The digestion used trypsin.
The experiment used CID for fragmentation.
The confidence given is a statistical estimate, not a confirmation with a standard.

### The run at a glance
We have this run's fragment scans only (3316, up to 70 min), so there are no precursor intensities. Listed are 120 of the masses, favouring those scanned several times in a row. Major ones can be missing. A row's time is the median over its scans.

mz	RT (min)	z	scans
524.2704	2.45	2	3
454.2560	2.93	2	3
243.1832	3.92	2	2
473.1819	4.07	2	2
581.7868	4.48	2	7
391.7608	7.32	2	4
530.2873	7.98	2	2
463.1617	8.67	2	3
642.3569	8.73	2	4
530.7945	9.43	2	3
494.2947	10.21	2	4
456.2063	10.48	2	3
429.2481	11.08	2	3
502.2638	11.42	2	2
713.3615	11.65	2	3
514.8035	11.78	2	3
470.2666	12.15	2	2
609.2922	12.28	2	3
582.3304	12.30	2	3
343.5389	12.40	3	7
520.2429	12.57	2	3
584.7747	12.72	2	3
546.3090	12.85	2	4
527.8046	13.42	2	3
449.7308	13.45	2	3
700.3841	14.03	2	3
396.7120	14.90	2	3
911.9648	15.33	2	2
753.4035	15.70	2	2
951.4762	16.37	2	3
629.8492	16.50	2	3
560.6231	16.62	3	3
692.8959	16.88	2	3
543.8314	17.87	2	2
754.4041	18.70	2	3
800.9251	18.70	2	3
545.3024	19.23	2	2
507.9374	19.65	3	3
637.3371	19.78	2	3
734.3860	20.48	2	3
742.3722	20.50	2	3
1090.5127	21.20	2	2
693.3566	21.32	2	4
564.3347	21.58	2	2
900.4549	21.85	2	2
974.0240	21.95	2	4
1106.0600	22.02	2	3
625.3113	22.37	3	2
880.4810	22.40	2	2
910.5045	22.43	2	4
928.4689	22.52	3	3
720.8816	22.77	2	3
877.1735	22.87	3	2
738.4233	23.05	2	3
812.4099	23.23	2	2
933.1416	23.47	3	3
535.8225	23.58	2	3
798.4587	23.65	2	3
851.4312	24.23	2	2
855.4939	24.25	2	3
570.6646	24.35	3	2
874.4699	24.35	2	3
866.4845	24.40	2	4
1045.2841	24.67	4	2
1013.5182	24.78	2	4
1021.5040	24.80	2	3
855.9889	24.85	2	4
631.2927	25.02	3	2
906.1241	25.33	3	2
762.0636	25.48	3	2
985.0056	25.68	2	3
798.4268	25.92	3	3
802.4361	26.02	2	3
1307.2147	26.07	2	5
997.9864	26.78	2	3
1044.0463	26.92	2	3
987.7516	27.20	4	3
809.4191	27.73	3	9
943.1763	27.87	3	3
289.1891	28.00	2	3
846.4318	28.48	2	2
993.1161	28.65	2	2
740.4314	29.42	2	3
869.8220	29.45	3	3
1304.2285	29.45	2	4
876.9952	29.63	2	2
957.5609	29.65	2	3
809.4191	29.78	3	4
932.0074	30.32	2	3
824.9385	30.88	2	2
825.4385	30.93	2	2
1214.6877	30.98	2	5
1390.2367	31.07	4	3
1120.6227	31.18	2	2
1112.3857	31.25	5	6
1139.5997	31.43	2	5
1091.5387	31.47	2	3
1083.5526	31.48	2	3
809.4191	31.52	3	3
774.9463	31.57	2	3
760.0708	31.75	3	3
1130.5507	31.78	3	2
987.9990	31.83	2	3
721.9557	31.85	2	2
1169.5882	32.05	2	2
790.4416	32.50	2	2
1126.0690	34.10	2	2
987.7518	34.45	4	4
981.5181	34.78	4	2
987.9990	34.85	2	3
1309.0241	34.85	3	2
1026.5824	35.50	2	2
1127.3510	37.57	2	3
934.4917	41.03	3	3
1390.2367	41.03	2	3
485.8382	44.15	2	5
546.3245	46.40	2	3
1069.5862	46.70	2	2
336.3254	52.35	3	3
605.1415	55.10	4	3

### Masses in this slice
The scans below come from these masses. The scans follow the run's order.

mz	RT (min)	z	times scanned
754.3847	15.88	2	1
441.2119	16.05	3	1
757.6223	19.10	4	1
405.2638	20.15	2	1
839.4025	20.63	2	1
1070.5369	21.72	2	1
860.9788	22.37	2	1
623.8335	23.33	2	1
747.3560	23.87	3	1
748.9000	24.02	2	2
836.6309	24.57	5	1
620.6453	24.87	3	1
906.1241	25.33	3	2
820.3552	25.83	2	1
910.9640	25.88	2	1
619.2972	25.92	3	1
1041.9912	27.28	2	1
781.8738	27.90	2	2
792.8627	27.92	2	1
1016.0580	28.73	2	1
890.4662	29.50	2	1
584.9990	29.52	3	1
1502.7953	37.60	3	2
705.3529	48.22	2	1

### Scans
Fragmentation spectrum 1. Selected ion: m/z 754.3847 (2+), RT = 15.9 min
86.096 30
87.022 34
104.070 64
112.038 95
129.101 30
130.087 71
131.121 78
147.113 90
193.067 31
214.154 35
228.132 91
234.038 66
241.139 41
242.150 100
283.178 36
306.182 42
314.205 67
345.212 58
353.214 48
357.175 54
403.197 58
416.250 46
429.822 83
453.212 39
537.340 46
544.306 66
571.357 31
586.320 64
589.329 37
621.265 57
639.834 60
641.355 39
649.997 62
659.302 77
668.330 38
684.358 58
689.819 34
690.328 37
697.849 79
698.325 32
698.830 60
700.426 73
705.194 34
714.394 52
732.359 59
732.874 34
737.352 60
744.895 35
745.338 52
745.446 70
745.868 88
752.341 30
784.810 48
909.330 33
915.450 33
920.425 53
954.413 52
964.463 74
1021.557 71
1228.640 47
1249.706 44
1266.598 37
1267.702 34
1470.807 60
Ion assignments:
* 147.113 = y1
* 345.212 = y3
* 416.250 = y4
* 544.306 = y5
* 1266.598 = y12
* 697.849 = y13^2
* 242.150 = b2
* 964.463 = b9
* 129.101 = y1-H2O
* 130.087 = y1-NH3
* 537.340 = b5-H2O
* 214.154 = a2
* 745.868 = precursor-NH3^2
* 314.205 = int. VTI
* 86.096 = imm L/I
Top hit: IQVTIQAGDQAPTK plus a potassium ion in place of a proton (+37.956 Da), site not determined
Confidence: 40%

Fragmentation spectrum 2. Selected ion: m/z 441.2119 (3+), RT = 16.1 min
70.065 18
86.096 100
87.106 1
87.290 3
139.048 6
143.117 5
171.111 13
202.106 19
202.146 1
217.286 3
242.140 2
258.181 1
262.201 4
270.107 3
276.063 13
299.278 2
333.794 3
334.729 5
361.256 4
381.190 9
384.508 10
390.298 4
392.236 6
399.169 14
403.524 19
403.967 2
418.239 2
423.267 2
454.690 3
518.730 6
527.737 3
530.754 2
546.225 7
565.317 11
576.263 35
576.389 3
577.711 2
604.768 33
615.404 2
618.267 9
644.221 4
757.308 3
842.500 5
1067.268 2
Ion assignments:
* 418.239 = y3
* 565.317 = y4
* 527.737 = y8^2
* 576.263 = y9^2
* 384.508 = y9^3
* 604.768 = y10^2
* 171.111 = b2
* 757.308 = b7
* 518.730 = y8-H2O^2
* 143.117 = a2
* 270.107 = int. GPD
* 276.063 = int. DC(cam)
* 70.065 = imm P
* 86.096 = imm L/I
Top hit: IGPDC(cam)DVFKDR
Confidence: 95%

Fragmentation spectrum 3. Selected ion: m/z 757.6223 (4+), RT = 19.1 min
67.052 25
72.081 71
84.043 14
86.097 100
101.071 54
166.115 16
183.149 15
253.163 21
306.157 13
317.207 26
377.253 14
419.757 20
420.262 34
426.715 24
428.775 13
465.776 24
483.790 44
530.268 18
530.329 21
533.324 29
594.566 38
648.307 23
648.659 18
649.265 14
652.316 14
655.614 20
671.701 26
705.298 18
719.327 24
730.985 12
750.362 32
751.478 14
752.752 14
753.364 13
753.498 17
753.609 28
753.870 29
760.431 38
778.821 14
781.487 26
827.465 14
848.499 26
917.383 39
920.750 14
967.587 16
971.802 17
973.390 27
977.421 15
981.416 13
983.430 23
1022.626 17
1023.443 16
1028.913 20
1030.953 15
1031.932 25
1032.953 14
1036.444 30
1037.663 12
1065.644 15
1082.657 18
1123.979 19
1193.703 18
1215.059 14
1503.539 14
Ion assignments:
* 166.115 = y2^2
* 778.821 = y12^2
* 917.383 = y14^2
* 981.416 = y15^2
* 1030.953 = y16^2
* 971.802 = y24^3
* 781.487 = b7
* 419.757 = b8^2
* 483.790 = b9^2
* 1065.644 = b10
* 533.324 = b10^2
* 1193.703 = b11
* 530.268 = y4-NH3
* 253.163 = b2-NH3
* 753.498 = a7
* 72.081 = imm V
* 84.043 = imm E-H2O
* 86.097 = imm L/I
* 101.071 = imm Q
* 420.262 = b8^2 iso1
Top hit: IRPITSIGQVQNYMEHHC(cam)NNSTDRR at M+1
Confidence: 35%

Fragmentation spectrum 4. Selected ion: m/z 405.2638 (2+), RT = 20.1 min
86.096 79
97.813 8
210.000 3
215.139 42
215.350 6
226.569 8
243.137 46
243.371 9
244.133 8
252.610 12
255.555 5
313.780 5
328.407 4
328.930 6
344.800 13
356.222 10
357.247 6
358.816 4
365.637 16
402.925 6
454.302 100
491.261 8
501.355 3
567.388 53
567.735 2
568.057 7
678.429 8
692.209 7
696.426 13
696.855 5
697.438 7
Ion assignments:
* 357.247 = y3
* 454.302 = y4
* 567.388 = y5
* 696.426 = y6
* 243.137 = b2
* 356.222 = b3
* 678.429 = y6-H2O
* 215.139 = a2
* 86.096 = imm L/I
Top hit: IEIPPLK
Confidence: 90%

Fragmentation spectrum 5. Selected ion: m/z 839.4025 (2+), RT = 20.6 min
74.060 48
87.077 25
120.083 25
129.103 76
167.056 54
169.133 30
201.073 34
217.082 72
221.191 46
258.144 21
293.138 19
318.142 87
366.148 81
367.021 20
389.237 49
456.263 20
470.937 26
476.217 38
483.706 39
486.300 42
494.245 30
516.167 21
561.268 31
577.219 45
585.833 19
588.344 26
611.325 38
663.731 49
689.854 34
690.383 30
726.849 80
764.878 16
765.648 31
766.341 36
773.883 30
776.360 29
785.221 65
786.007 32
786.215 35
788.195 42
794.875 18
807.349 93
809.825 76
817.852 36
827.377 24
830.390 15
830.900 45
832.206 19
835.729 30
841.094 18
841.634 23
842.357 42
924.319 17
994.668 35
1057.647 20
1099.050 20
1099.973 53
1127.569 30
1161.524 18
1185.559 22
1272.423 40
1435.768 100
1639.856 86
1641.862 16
Ion assignments:
* 389.237 = y3
* 486.300 = y4
* 773.883 = y13^2
* 366.148 = b3
* 494.245 = b4
* 766.341 = b13^2
* 129.103 = y1-H2O
* 258.144 = y2-H2O
* 807.349 = y7-H2O
* 764.878 = y13-H2O^2
* 201.073 = b2-H2O
* 830.390 = precursor-H2O^2
* 830.900 = precursor-NH3^2
* 120.083 = imm F
Top hit: MSFKPVYSDVPIEK, carrying a calcium ion in place of two protons (+37.947 Da) at an undetermined site
Confidence: 40%

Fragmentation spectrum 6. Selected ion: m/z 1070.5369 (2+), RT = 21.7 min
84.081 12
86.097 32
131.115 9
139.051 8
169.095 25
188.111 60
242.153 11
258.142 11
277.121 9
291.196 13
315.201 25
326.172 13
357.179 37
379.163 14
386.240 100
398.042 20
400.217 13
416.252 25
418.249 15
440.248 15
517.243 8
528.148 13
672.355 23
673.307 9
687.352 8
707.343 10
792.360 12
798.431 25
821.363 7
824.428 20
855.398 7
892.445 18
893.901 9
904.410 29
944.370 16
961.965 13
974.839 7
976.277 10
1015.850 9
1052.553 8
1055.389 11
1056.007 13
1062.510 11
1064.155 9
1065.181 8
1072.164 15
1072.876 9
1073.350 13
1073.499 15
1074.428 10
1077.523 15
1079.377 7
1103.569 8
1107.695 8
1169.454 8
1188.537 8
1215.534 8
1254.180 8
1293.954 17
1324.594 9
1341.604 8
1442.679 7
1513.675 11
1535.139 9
Ion assignments:
* 315.201 = y3
* 386.240 = y4
* 798.431 = y8
* 1077.523 = y10
* 1341.604 = y12
* 1442.679 = y13
* 892.445 = y16^2
* 242.153 = b2
* 357.179 = b3
* 1324.594 = b11-H2O
* 84.081 = imm K-NH3
* 86.097 = imm L/I
Top hit: LQDLVETTYEQLPSDAPAK, carrying a sodium ion in place of a proton (+21.982 Da) at an undetermined site
Confidence: 40%

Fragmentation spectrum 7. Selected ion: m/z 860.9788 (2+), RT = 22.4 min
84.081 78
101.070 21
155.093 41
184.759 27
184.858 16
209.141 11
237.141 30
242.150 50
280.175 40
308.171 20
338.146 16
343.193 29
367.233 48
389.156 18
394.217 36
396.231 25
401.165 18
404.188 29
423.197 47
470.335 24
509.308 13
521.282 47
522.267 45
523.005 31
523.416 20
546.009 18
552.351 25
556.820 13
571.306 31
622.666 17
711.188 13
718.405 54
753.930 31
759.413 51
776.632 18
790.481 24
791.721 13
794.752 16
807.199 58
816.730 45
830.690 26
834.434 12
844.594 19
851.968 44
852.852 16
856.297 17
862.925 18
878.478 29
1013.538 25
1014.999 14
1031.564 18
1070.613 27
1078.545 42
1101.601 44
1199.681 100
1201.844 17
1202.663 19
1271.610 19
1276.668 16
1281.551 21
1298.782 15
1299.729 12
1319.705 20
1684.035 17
Ion assignments:
* 1199.681 = y11
* 718.405 = y13^2
* 753.930 = y14^2
* 423.197 = b4
* 522.267 = b5
* 1101.601 = b11
* 1202.663 = b12
* 1013.538 = b10-NH3
* 851.968 = precursor-H2O^2
* 308.171 = int. AHV
* 509.308 = int. PVNVV
* 84.081 = imm K-NH3
* 101.070 = imm Q
Top hit: VN(deam)AHVPVNVVATIQMK
Confidence: 65%

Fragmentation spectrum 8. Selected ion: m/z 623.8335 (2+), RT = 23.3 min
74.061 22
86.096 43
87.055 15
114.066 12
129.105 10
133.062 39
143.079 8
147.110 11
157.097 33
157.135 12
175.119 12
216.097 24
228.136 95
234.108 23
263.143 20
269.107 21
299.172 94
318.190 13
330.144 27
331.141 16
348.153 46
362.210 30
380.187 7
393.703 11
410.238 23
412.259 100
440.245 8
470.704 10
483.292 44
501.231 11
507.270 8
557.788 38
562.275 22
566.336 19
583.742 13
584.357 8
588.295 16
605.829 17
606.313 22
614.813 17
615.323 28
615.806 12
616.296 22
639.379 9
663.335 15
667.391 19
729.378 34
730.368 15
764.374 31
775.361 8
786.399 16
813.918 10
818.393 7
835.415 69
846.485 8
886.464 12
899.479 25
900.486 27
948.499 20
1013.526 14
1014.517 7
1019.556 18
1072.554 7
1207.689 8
Ion assignments:
* 175.119 = y1
* 562.275 = y5
* 663.335 = y6
* 764.374 = y7
* 835.415 = y8
* 948.499 = y9
* 157.097 = b1
* 228.136 = b2
* 299.172 = b3
* 412.259 = b4
* 483.292 = b5
* 1072.554 = b11
* 818.393 = y8-NH3
* 566.336 = b6-H2O
* 129.105 = a1
* 615.323 = precursor-NH3^2
* 74.061 = imm T
* 86.096 = imm L/I
Top hit: (carb)-IAALATTGQMAR
Confidence: 90%

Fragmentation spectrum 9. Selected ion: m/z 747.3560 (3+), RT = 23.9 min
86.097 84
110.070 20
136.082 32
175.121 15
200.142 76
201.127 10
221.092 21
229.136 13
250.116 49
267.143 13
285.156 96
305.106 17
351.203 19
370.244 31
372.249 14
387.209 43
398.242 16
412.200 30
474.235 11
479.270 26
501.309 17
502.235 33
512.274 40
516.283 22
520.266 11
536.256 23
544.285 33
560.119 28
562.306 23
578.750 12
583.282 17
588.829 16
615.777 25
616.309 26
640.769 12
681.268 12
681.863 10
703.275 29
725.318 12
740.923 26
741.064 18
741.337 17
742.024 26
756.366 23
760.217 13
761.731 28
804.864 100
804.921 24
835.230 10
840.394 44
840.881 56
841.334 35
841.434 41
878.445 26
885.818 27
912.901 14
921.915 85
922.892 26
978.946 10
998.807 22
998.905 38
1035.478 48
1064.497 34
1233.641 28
Ion assignments:
* 175.121 = y1
* 501.309 = y4
* 804.864 = y13^2
* 840.394 = y14^2
* 921.915 = y15^2
* 1035.478 = y17^2
* 285.156 = b3
* 398.242 = b4
* 370.244 = y3-NH3
* 912.901 = y15-H2O^2
* 267.143 = b3-H2O
* 544.285 = b5-NH3
* 741.337 = precursor-H2O^3
* 86.097 = imm L/I
Top hit: IGNIYAPEDC(cam)PDLC(cam)VNIVR + a sodium ion in place of a proton (+21.982 Da) (site open)
Confidence: 40%

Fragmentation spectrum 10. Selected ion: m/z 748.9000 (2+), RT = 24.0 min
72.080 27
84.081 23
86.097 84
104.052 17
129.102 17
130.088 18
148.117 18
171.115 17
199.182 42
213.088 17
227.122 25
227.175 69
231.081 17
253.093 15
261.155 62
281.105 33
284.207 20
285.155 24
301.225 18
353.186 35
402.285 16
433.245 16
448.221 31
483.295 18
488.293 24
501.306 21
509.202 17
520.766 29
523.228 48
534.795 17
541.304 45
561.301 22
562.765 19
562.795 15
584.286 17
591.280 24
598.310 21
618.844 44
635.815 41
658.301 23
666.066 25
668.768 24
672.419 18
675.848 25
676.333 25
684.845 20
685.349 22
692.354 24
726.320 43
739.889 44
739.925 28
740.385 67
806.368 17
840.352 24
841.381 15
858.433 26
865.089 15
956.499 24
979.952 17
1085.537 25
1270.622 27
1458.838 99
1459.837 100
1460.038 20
Ion assignments: -
Top hit: no confident match

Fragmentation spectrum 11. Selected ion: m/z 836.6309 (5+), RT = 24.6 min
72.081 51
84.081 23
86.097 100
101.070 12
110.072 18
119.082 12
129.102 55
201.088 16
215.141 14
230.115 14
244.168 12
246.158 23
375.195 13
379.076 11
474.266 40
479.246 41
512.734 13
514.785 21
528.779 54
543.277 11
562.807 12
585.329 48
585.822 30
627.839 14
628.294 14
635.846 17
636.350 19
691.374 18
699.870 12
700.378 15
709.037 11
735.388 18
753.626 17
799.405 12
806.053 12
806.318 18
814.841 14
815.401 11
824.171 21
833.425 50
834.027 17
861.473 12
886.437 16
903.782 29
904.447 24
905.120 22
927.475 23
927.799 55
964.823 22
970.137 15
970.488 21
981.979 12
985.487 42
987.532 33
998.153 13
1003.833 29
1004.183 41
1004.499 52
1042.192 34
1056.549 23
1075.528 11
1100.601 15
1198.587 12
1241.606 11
Ion assignments:
* 246.158 = y2
* 375.195 = y3
* 474.266 = y4
* 987.532 = y10
* 1100.601 = y11
* 903.782 = y24^3
* 927.475 = y25^3
* 970.137 = y26^3
* 1003.833 = y27^3
* 886.437 = b7
* 479.246 = b8^2
* 1056.549 = b9
* 528.779 = b9^2
* 585.329 = b10^2
* 635.846 = b11^2
* 699.870 = b12^2
* 735.388 = b13^2
* 970.488 = y10-NH3
* 985.487 = y18-NH3^2
* 201.088 = int. EA
* 215.141 = int. IT
* 230.115 = int. TQ
* 72.081 = imm V
* 84.081 = imm K-NH3
* 86.097 = imm L/I
* 101.070 = imm Q
* 110.072 = imm H
* 636.350 = b11^2 iso1
Top hit: IKYTHNEAVITQAEVEEVHQFTPFHEITGGNAIVEAR at M+1
Confidence: 80%
Next best: IKYTHNEAVITQAEVEEVHQ(deam)FTPFHEITGGNAIVEAR (confidence 10%)

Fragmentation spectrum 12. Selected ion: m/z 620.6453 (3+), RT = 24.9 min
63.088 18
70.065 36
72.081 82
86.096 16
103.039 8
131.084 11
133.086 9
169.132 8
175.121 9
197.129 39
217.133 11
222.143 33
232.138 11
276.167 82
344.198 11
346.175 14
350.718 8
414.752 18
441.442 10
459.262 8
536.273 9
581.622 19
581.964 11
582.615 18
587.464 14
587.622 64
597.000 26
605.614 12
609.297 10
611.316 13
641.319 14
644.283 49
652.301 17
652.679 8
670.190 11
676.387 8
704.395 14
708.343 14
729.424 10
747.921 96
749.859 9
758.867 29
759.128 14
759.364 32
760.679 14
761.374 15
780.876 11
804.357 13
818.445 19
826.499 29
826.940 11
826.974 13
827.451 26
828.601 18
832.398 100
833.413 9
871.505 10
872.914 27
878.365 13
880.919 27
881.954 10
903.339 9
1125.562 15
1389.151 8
Ion assignments:
* 175.121 = y1
* 276.167 = y2
* 708.343 = y13^2
* 758.867 = y14^2
* 832.398 = y15^2
* 880.919 = y16^2
* 587.622 = y16^3
* 197.129 = b2
* 344.198 = b3
* 749.859 = y14-H2O^2
* 169.132 = a2
* 346.175 = int. PFT
* 459.262 = int. PFTL
* 70.065 = imm P
* 72.081 = imm V
* 86.096 = imm L/I
* 759.364 = y14^2 iso1
Top hit: VPFTLPLGPSSSSYETR + a sodium ion in place of a proton (+21.982 Da) (site open)
Confidence: 30%

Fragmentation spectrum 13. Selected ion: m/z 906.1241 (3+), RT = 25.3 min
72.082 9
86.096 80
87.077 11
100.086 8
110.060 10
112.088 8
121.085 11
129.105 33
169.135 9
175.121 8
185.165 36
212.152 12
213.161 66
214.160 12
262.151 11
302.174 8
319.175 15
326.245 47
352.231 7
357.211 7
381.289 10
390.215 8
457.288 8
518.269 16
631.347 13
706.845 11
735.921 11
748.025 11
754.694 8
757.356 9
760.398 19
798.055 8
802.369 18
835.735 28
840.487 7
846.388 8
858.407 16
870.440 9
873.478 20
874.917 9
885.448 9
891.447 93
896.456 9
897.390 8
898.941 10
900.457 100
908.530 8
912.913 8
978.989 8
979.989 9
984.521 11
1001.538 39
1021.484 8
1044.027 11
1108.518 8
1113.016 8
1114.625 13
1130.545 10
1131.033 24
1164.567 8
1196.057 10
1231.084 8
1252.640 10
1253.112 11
Ion assignments:
* 175.121 = y1
* 262.151 = y2
* 319.175 = y3
* 390.215 = y4
* 518.269 = y5
* 631.347 = y6
* 760.398 = y7
* 873.478 = y8
* 1001.538 = y9
* 1114.625 = y10
* 735.921 = y13^2
* 1130.545 = y20^2
* 1196.057 = y21^2
* 213.161 = b2
* 326.245 = b3
* 457.288 = b4
* 858.407 = b15^2
* 978.989 = b17^2
* 984.521 = y9-NH3
* 185.165 = a2
* 900.457 = precursor-NH3^3
* 357.211 = int. IDK
* 72.082 = imm V
* 86.096 = imm L/I
* 112.088 = imm R-NH3
Top hit: IVLMPVH(ox)TDADIDKIQLEIQAGSR plus a calcium ion in place of two protons (+37.947 Da), site not determined
Confidence: 50%
Next best: IVLMP(ox)VHTDADIDKIQLEIQAGSR with a calcium ion in place of two protons (+37.947 Da); the site is not settled (confidence 30%); IVLM(ox)PVHTDADIDKIQLEIQAGSR with a calcium ion in place of two protons (+37.947 Da); the site is not settled (confidence 5%)

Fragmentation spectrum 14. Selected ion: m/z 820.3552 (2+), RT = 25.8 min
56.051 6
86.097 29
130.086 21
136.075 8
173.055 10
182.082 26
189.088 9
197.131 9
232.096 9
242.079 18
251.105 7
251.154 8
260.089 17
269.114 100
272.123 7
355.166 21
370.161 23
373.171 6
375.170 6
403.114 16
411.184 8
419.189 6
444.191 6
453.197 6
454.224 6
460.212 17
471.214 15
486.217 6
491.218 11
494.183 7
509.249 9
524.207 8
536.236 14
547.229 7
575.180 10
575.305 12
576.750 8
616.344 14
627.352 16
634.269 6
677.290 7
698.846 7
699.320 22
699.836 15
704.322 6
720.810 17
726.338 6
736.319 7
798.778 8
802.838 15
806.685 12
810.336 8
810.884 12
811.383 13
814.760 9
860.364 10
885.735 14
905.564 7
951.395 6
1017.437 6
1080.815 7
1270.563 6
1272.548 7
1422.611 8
Ion assignments:
* 182.082 = y1
* 269.114 = y2
* 370.161 = y3
* 471.214 = y4
* 1017.437 = y8
* 173.055 = b2
* 260.089 = b3
* 373.171 = b4
* 536.236 = b5
* 1270.563 = b11
* 251.105 = y2-H2O
* 453.197 = y4-H2O
* 242.079 = b3-H2O
* 355.166 = b4-H2O
* 232.096 = a3
* 189.088 = int. TS
* 86.097 = imm L/I
* 136.075 = imm Y
Top hit: DGSLYSWC(cam)SLTTSY
Confidence: 99%

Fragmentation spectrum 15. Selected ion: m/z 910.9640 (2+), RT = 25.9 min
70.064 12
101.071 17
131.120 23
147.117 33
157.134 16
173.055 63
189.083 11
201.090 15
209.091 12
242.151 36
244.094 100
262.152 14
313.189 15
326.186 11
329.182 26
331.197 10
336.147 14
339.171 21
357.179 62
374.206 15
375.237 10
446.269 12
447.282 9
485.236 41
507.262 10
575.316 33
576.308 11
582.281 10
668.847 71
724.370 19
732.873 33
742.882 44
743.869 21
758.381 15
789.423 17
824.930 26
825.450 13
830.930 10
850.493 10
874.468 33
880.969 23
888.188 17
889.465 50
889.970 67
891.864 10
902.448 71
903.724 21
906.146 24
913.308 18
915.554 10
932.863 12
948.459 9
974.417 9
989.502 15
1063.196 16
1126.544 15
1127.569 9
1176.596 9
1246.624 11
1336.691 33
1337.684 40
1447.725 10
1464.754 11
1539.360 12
Ion assignments:
* 262.152 = y2
* 375.237 = y3
* 446.269 = y4
* 575.316 = y5
* 874.468 = y8
* 989.502 = y9
* 1126.544 = y10
* 1336.691 = y12
* 668.847 = y12^2
* 1464.754 = y13
* 732.873 = y13^2
* 789.423 = y14^2
* 824.930 = y15^2
* 173.055 = b1
* 244.094 = b2
* 357.179 = b3
* 485.236 = b4
* 582.281 = b5
* 1246.624 = b11
* 1447.725 = y13-NH3
* 724.370 = y13-NH3^2
* 339.171 = b3-H2O
* 329.182 = a3
* 902.448 = precursor-NH3^2
* 201.090 = int. EA
* 242.151 = int. LQ
* 313.189 = int. ALQ
* 70.064 = imm P
* 101.071 = imm Q
* 1337.684 = y12 iso1
Top hit: (carb)-EALQPIHDLADEAISR
Confidence: 90%

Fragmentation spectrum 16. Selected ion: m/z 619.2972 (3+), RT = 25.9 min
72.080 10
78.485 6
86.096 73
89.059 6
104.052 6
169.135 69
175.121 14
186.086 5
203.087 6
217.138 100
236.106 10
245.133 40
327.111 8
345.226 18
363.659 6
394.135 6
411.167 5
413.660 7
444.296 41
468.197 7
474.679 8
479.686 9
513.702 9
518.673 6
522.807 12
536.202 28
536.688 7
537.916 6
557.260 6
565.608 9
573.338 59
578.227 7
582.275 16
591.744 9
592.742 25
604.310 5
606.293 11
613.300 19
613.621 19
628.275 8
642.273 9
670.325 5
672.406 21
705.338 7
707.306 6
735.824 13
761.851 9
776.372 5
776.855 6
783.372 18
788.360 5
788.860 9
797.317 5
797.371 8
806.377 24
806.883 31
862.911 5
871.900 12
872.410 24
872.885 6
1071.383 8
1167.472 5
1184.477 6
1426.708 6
Ion assignments:
* 175.121 = y1
* 345.226 = y3
* 444.296 = y4
* 573.338 = y5
* 672.406 = y6
* 871.900 = y17^2
* 862.911 = y17-H2O^2
* 1167.472 = b12-NH3
* 613.300 = precursor-H2O^3
* 613.621 = precursor-NH3^3
* 72.080 = imm V
* 86.096 = imm L/I
* 104.052 = imm M
Top hit: LM(ox)ANSAGSVADLVEVGIR, carrying a calcium ion in place of two protons (+37.947 Da) at an undetermined site
Confidence: 40%

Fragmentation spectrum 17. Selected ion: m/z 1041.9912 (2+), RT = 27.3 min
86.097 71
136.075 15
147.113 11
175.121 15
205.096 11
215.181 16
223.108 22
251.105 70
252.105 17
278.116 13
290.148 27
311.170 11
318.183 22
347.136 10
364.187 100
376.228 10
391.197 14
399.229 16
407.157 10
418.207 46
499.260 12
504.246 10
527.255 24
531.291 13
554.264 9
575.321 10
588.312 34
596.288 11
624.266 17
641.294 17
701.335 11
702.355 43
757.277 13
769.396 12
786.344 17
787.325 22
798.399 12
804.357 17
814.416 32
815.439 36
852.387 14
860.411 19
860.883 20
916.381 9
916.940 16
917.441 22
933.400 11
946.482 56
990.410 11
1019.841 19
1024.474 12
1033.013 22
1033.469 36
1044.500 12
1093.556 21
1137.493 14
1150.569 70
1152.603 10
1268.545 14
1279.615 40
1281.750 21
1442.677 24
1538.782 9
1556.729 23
Ion assignments:
* 175.121 = y1
* 290.148 = y2
* 418.207 = y3
* 531.291 = y4
* 588.312 = y5
* 702.355 = y6
* 815.439 = y7
* 946.482 = y8
* 1093.556 = y9
* 1150.569 = y10
* 1279.615 = y11
* 1442.677 = y12
* 1556.729 = y13
* 916.940 = y15^2
* 251.105 = b2
* 364.187 = b3
* 527.255 = b4
* 641.294 = b5
* 804.357 = b6
* 933.400 = b7
* 990.410 = b8
* 1137.493 = b9
* 1268.545 = b10
* 624.266 = b5-NH3
* 786.344 = b6-H2O
* 787.325 = b6-NH3
* 916.381 = b7-NH3
* 223.108 = a2
* 499.260 = a4
* 1033.469 = precursor-NH3^2
* 205.096 = int. GF
* 278.116 = int. YN
* 391.197 = int. LYN
* 407.157 = int. NYE
* 554.264 = int. YLYN
* 86.097 = imm L/I
* 136.075 = imm Y
* 917.441 = y15^2 iso1
Top hit: SYLYNYEGFMLNGLQDR
Confidence: 75%

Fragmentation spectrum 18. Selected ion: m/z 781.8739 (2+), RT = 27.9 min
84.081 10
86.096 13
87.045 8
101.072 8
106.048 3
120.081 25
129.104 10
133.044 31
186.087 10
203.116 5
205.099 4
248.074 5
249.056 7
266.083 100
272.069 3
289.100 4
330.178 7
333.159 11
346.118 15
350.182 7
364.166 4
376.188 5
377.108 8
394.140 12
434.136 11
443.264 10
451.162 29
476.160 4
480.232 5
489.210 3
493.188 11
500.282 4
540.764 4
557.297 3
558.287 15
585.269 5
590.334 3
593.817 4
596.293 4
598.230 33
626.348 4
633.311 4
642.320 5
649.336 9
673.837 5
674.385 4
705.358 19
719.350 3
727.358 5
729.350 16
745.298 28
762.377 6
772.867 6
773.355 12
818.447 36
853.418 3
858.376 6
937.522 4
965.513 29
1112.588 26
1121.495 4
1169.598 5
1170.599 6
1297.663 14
Ion assignments:
* 106.048 = y1
* 266.083 = y2
* 394.140 = y3
* 451.162 = y4
* 598.230 = y5
* 745.298 = y6
* 858.376 = y7
* 330.178 = b4
* 443.264 = b5
* 558.287 = b6
* 705.358 = b7
* 818.447 = b8
* 965.513 = b9
* 1112.588 = b10
* 1169.598 = b11
* 1297.663 = b12
* 649.336 = b12^2
* 729.350 = b13^2
* 248.074 = y2-H2O
* 377.108 = y3-NH3
* 434.136 = y4-NH3
* 937.522 = a9
* 772.867 = precursor-H2O^2
* 773.355 = precursor-NH3^2
* 186.087 = int. GQ
* 205.099 = int. FG
* 289.100 = int. QC(cam)
* 333.159 = int. FGQ
* 346.118 = int. GQC(cam)
* 376.188 = int. LDF
* 493.188 = int. FGQC(cam)
* 84.081 = imm K-NH3
* 86.096 = imm L/I
* 101.072 = imm Q
* 120.081 = imm F
* 133.044 = imm C(cam)
* 1170.599 = b11 iso1
Top hit: SGGKLDFLFFGQC(cam)S
Confidence: 99%

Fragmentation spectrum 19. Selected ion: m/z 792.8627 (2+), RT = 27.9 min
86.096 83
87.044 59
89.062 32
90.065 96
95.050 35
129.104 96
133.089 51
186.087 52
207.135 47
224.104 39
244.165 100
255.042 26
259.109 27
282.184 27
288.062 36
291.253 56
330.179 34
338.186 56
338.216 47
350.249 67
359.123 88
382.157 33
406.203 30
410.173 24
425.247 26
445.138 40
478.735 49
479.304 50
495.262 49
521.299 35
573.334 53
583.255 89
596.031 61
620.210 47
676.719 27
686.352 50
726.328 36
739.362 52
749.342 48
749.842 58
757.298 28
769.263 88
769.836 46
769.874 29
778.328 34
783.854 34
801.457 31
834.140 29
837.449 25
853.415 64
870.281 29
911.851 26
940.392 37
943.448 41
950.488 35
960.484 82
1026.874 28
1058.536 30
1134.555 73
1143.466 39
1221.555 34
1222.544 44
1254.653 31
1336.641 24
Ion assignments:
* 749.342 = y13^2
* 330.179 = b4
* 1134.555 = b10
* 425.247 = b5-H2O
* 783.854 = precursor-H2O^2
* 86.096 = imm L/I
* 749.842 = y13^2 iso1
Top hit: SGGKLDFLFFGQC(cam)S + a sodium ion in place of a proton (+21.982 Da) (site open)
Confidence: 35%

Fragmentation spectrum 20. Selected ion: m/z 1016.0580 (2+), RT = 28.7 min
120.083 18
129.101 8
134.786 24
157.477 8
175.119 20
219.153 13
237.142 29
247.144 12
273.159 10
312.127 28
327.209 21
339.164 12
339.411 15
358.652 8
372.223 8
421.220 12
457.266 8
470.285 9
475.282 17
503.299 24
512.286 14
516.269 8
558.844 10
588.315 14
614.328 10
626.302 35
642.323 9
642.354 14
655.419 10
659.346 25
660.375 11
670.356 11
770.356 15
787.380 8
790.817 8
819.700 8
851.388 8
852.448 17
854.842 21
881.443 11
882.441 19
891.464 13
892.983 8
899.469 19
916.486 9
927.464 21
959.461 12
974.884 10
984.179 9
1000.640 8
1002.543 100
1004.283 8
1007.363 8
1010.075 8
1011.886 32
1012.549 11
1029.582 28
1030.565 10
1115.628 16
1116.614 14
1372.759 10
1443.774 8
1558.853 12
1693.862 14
Ion assignments:
* 175.119 = y1
* 503.299 = y4
* 1002.543 = y9
* 1115.628 = y10
* 1372.759 = y13
* 1443.774 = y14
* 892.983 = y17^2
* 247.144 = b2
* 588.315 = b5
* 659.346 = b6
* 916.486 = b9
* 1029.582 = b10
* 642.323 = b6-NH3
* 899.469 = b9-NH3
* 1012.549 = b10-NH3
* 219.153 = a2
* 120.083 = imm F
Top hit: FVLNNAGSLIPTMAVSQLR
Confidence: 90%

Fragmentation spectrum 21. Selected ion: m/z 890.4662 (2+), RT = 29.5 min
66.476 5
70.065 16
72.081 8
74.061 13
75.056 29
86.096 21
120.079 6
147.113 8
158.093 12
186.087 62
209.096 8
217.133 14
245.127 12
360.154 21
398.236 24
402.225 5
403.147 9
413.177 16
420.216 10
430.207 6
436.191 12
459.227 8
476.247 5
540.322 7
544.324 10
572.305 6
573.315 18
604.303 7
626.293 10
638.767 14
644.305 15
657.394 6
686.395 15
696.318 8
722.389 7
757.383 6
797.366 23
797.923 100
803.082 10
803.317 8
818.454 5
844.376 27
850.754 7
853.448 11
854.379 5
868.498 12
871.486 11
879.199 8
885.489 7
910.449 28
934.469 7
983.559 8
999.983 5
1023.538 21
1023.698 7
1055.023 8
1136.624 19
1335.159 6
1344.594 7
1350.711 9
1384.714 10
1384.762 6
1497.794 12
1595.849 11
Ion assignments:
* 147.113 = y1
* 696.318 = y6
* 797.366 = y7
* 910.449 = y8
* 1023.538 = y9
* 1136.624 = y10
* 1350.711 = y12
* 1497.794 = y13
* 797.923 = y14^2
* 186.087 = b2
* 430.207 = b4
* 644.305 = b6
* 757.383 = b7
* 983.559 = b9
* 413.177 = b4-NH3
* 626.293 = b6-H2O
* 853.448 = b8-NH3
* 158.093 = a2
* 217.133 = int. PF-CO
* 245.127 = int. PF
* 360.154 = int. PFD
* 403.147 = int. TEDG
* 459.227 = int. PFDV
* 572.305 = int. PFDVL
* 70.065 = imm P
* 72.081 = imm V
* 74.061 = imm T
* 86.096 = imm L/I
* 120.079 = imm F
Top hit: GQPFDVLIITTEDGFK
Confidence: 99%

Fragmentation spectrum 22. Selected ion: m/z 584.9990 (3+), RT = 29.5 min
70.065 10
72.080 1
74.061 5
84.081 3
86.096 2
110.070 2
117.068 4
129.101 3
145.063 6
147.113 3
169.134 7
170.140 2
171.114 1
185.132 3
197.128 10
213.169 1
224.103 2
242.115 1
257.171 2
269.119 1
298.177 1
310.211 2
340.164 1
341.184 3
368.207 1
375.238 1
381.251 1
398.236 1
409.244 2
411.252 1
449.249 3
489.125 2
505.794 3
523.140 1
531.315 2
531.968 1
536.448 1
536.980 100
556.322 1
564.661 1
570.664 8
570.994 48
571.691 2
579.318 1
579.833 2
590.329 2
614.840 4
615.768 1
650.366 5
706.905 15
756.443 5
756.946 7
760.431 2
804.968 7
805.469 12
Ion assignments:
* 147.113 = y1
* 74.061 = y1^2
* 590.329 = y5
* 760.431 = y7
* 449.249 = y8^2
* 505.794 = y9^2
* 579.318 = y10^2
* 614.840 = y11^2
* 650.366 = y12^2
* 706.905 = y13^2
* 756.443 = y14^2
* 804.968 = y15^2
* 536.980 = y15^3
* 145.063 = b1
* 242.115 = b2
* 341.184 = b3
* 129.101 = y1-H2O
* 224.103 = b2-H2O
* 117.068 = a1
* 381.251 = int. PVLA
* 70.065 = imm P
* 72.080 = imm V
* 84.081 = imm K-NH3
* 86.096 = imm L/I
* 110.070 = imm H
* 756.946 = y14^2 iso1
* 805.469 = y15^2 iso1
Top hit: (carb)-TPVLAAFLHGISNNKK
Confidence: 85%

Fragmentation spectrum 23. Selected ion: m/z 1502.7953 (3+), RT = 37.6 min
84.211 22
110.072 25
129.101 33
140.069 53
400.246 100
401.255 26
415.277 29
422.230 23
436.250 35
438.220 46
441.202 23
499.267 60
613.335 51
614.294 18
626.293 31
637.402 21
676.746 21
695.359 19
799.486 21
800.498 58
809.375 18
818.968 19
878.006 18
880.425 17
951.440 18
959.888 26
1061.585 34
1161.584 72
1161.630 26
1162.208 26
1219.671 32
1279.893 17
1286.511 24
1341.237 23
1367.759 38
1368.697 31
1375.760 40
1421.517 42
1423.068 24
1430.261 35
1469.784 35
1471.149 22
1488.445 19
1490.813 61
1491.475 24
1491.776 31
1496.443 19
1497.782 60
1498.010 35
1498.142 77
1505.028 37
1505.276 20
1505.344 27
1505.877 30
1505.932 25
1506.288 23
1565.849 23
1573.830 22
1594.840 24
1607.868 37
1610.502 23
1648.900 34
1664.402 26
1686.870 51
Ion assignments:
* 809.375 = y7
* 880.425 = y8
* 951.440 = y9
* 1161.584 = y11
* 499.267 = b4
* 614.294 = b5
* 1573.830 = b13
* 1219.671 = b21^2
* 1375.760 = b24^2
* 1497.782 = b26^2
* 1607.868 = b28-H2O^2
* 1664.402 = b29-H2O^2
* 110.072 = imm H
Top hit: IRNDDLN(deam)YIQTLLTVSLTLHLLQADEHTLPIAADLMTSSR
Confidence: 50%
Next best: IRNDDLNYIQ(deam)TLLTVSLTLHLLQADEHTLPIAADLMTSSR (confidence 25%)

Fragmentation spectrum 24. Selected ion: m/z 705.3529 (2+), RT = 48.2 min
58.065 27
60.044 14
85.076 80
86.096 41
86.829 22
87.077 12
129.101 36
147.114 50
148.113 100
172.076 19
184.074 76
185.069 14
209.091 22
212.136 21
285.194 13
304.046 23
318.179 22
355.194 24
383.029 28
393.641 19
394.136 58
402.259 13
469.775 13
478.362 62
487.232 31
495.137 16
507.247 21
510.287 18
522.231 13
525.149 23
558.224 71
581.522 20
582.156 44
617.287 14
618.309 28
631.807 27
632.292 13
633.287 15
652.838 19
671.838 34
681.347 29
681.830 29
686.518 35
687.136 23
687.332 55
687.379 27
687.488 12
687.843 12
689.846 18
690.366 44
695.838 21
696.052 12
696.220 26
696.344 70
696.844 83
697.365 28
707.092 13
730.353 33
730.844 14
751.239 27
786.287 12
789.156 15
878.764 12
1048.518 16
Ion assignments: -
Top hit: not identified

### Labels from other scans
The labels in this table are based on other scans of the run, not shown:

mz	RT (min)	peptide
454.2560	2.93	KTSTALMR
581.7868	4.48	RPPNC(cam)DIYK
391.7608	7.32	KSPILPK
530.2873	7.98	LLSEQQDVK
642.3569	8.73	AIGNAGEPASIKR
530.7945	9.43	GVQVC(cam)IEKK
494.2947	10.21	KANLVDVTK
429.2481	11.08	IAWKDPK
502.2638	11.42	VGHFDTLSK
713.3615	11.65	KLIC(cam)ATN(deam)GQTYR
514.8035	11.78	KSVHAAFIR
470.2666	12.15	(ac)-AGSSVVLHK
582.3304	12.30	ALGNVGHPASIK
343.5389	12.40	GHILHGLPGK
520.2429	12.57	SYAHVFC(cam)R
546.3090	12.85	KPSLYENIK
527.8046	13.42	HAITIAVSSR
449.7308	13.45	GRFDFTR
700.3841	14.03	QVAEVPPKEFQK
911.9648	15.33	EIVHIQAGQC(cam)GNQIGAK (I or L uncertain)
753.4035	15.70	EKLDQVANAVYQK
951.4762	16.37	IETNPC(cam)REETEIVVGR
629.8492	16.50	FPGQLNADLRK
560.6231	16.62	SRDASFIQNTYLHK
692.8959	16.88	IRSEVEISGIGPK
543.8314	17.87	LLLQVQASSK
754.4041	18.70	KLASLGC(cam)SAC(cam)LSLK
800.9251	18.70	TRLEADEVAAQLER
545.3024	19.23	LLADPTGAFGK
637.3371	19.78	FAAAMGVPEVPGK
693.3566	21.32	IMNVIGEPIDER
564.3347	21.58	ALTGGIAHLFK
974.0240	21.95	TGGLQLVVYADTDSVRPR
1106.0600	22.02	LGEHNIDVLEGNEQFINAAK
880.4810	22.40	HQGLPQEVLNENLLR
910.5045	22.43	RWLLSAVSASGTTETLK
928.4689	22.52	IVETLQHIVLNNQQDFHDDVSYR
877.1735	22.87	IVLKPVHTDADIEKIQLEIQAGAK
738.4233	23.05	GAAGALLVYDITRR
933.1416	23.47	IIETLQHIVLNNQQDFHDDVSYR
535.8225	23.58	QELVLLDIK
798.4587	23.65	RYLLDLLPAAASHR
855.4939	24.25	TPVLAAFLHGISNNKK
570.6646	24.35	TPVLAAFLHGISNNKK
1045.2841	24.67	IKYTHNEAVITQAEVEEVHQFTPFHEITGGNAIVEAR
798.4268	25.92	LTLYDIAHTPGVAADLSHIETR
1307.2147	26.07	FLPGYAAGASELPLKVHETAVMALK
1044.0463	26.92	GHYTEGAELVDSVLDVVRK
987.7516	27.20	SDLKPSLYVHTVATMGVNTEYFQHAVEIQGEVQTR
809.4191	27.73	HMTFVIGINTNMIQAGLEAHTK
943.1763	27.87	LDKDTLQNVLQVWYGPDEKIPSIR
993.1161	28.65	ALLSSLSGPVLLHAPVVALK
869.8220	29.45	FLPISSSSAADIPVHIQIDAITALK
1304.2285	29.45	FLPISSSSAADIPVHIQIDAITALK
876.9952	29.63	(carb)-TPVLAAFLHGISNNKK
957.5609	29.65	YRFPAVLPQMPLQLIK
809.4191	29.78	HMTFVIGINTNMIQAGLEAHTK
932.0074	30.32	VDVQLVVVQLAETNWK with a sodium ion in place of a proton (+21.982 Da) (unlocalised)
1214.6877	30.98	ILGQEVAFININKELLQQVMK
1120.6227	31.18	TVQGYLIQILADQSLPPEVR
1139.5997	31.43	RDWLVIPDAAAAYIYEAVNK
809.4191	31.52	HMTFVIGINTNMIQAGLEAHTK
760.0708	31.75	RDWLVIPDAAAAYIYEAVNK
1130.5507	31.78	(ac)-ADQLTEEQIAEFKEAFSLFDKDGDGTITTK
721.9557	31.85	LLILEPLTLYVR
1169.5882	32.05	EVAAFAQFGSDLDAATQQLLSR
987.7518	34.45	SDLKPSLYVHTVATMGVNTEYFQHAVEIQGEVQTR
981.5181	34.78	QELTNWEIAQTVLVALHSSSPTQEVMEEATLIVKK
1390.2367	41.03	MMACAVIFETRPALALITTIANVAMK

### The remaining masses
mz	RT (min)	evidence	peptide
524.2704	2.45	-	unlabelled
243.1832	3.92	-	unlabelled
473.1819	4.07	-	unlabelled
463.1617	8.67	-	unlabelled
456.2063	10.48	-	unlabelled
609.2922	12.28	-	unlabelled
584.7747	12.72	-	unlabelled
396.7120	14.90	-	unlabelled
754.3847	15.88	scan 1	IQVTIQAGDQAPTK, carrying a potassium ion in place of a proton (+37.956 Da) at an undetermined site (only a guess)
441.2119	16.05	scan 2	IGPDC(cam)DVFKDR
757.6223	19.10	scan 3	IRPITSIGQVQNYMEHHC(cam)NNSTDRR at M+1 (only a guess)
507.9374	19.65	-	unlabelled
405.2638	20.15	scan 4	IEIPPLK
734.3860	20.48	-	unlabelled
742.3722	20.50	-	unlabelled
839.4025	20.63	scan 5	MSFKPVYSDVPIEK + a calcium ion in place of two protons (+37.947 Da) (site open) (only a guess)
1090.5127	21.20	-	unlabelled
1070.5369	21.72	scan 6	LQDLVETTYEQLPSDAPAK, carrying a sodium ion in place of a proton (+21.982 Da) at an undetermined site (only a guess)
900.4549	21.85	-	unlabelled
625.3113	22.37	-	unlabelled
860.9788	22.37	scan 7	VN(deam)AHVPVNVVATIQMK (uncertain)
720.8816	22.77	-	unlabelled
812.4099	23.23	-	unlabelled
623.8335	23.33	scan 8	(carb)-IAALATTGQMAR
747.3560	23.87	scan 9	IGNIYAPEDC(cam)PDLC(cam)VNIVR, carrying a sodium ion in place of a proton (+21.982 Da) at an undetermined site (only a guess)
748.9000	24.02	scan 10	unlabelled
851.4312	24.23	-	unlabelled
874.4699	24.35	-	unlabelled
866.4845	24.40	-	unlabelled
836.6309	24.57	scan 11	IKYTHNEAVITQAEVEEVHQFTPFHEITGGNAIVEAR at M+1 (uncertain)
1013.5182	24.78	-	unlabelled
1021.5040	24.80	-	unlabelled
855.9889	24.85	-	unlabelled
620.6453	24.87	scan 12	VPFTLPLGPSSSSYETR with a sodium ion in place of a proton (+21.982 Da) (unlocalised) (only a guess)
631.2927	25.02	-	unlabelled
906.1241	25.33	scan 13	IVLMPVH(ox)TDADIDKIQLEIQAGSR, carrying a calcium ion in place of two protons (+37.947 Da) at an undetermined site (site uncertain)
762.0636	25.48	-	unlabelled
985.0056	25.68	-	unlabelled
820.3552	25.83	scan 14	DGSLYSWC(cam)SLTTSY
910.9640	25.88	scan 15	(carb)-EALQPIHDLADEAISR
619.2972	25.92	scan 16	LM(ox)ANSAGSVADLVEVGIR and a calcium ion in place of two protons (+37.947 Da), position not fixed by the fragments (only a guess)
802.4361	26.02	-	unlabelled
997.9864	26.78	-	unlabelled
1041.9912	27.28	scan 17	SYLYNYEGFMLNGLQDR (uncertain)
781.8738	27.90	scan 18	SGGKLDFLFFGQC(cam)S
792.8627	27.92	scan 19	SGGKLDFLFFGQC(cam)S plus a sodium ion in place of a proton (+21.982 Da), site not determined (only a guess)
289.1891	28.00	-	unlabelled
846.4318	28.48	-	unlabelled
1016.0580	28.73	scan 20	FVLNNAGSLIPTMAVSQLR
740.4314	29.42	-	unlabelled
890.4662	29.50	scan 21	GQPFDVLIITTEDGFK
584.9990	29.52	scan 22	(carb)-TPVLAAFLHGISNNKK
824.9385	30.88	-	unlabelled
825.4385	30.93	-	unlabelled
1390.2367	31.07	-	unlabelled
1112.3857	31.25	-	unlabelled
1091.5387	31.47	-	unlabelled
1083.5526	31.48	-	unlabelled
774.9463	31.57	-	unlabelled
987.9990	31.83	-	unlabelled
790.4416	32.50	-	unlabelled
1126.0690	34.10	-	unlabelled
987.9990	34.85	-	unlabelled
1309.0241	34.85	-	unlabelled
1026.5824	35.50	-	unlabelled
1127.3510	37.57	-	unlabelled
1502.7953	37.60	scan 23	IRNDDLN(deam)YIQTLLTVSLTLHLLQADEHTLPIAADLMTSSR (only a guess)
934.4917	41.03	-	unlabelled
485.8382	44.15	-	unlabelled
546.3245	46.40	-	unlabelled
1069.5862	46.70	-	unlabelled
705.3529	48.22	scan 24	unlabelled
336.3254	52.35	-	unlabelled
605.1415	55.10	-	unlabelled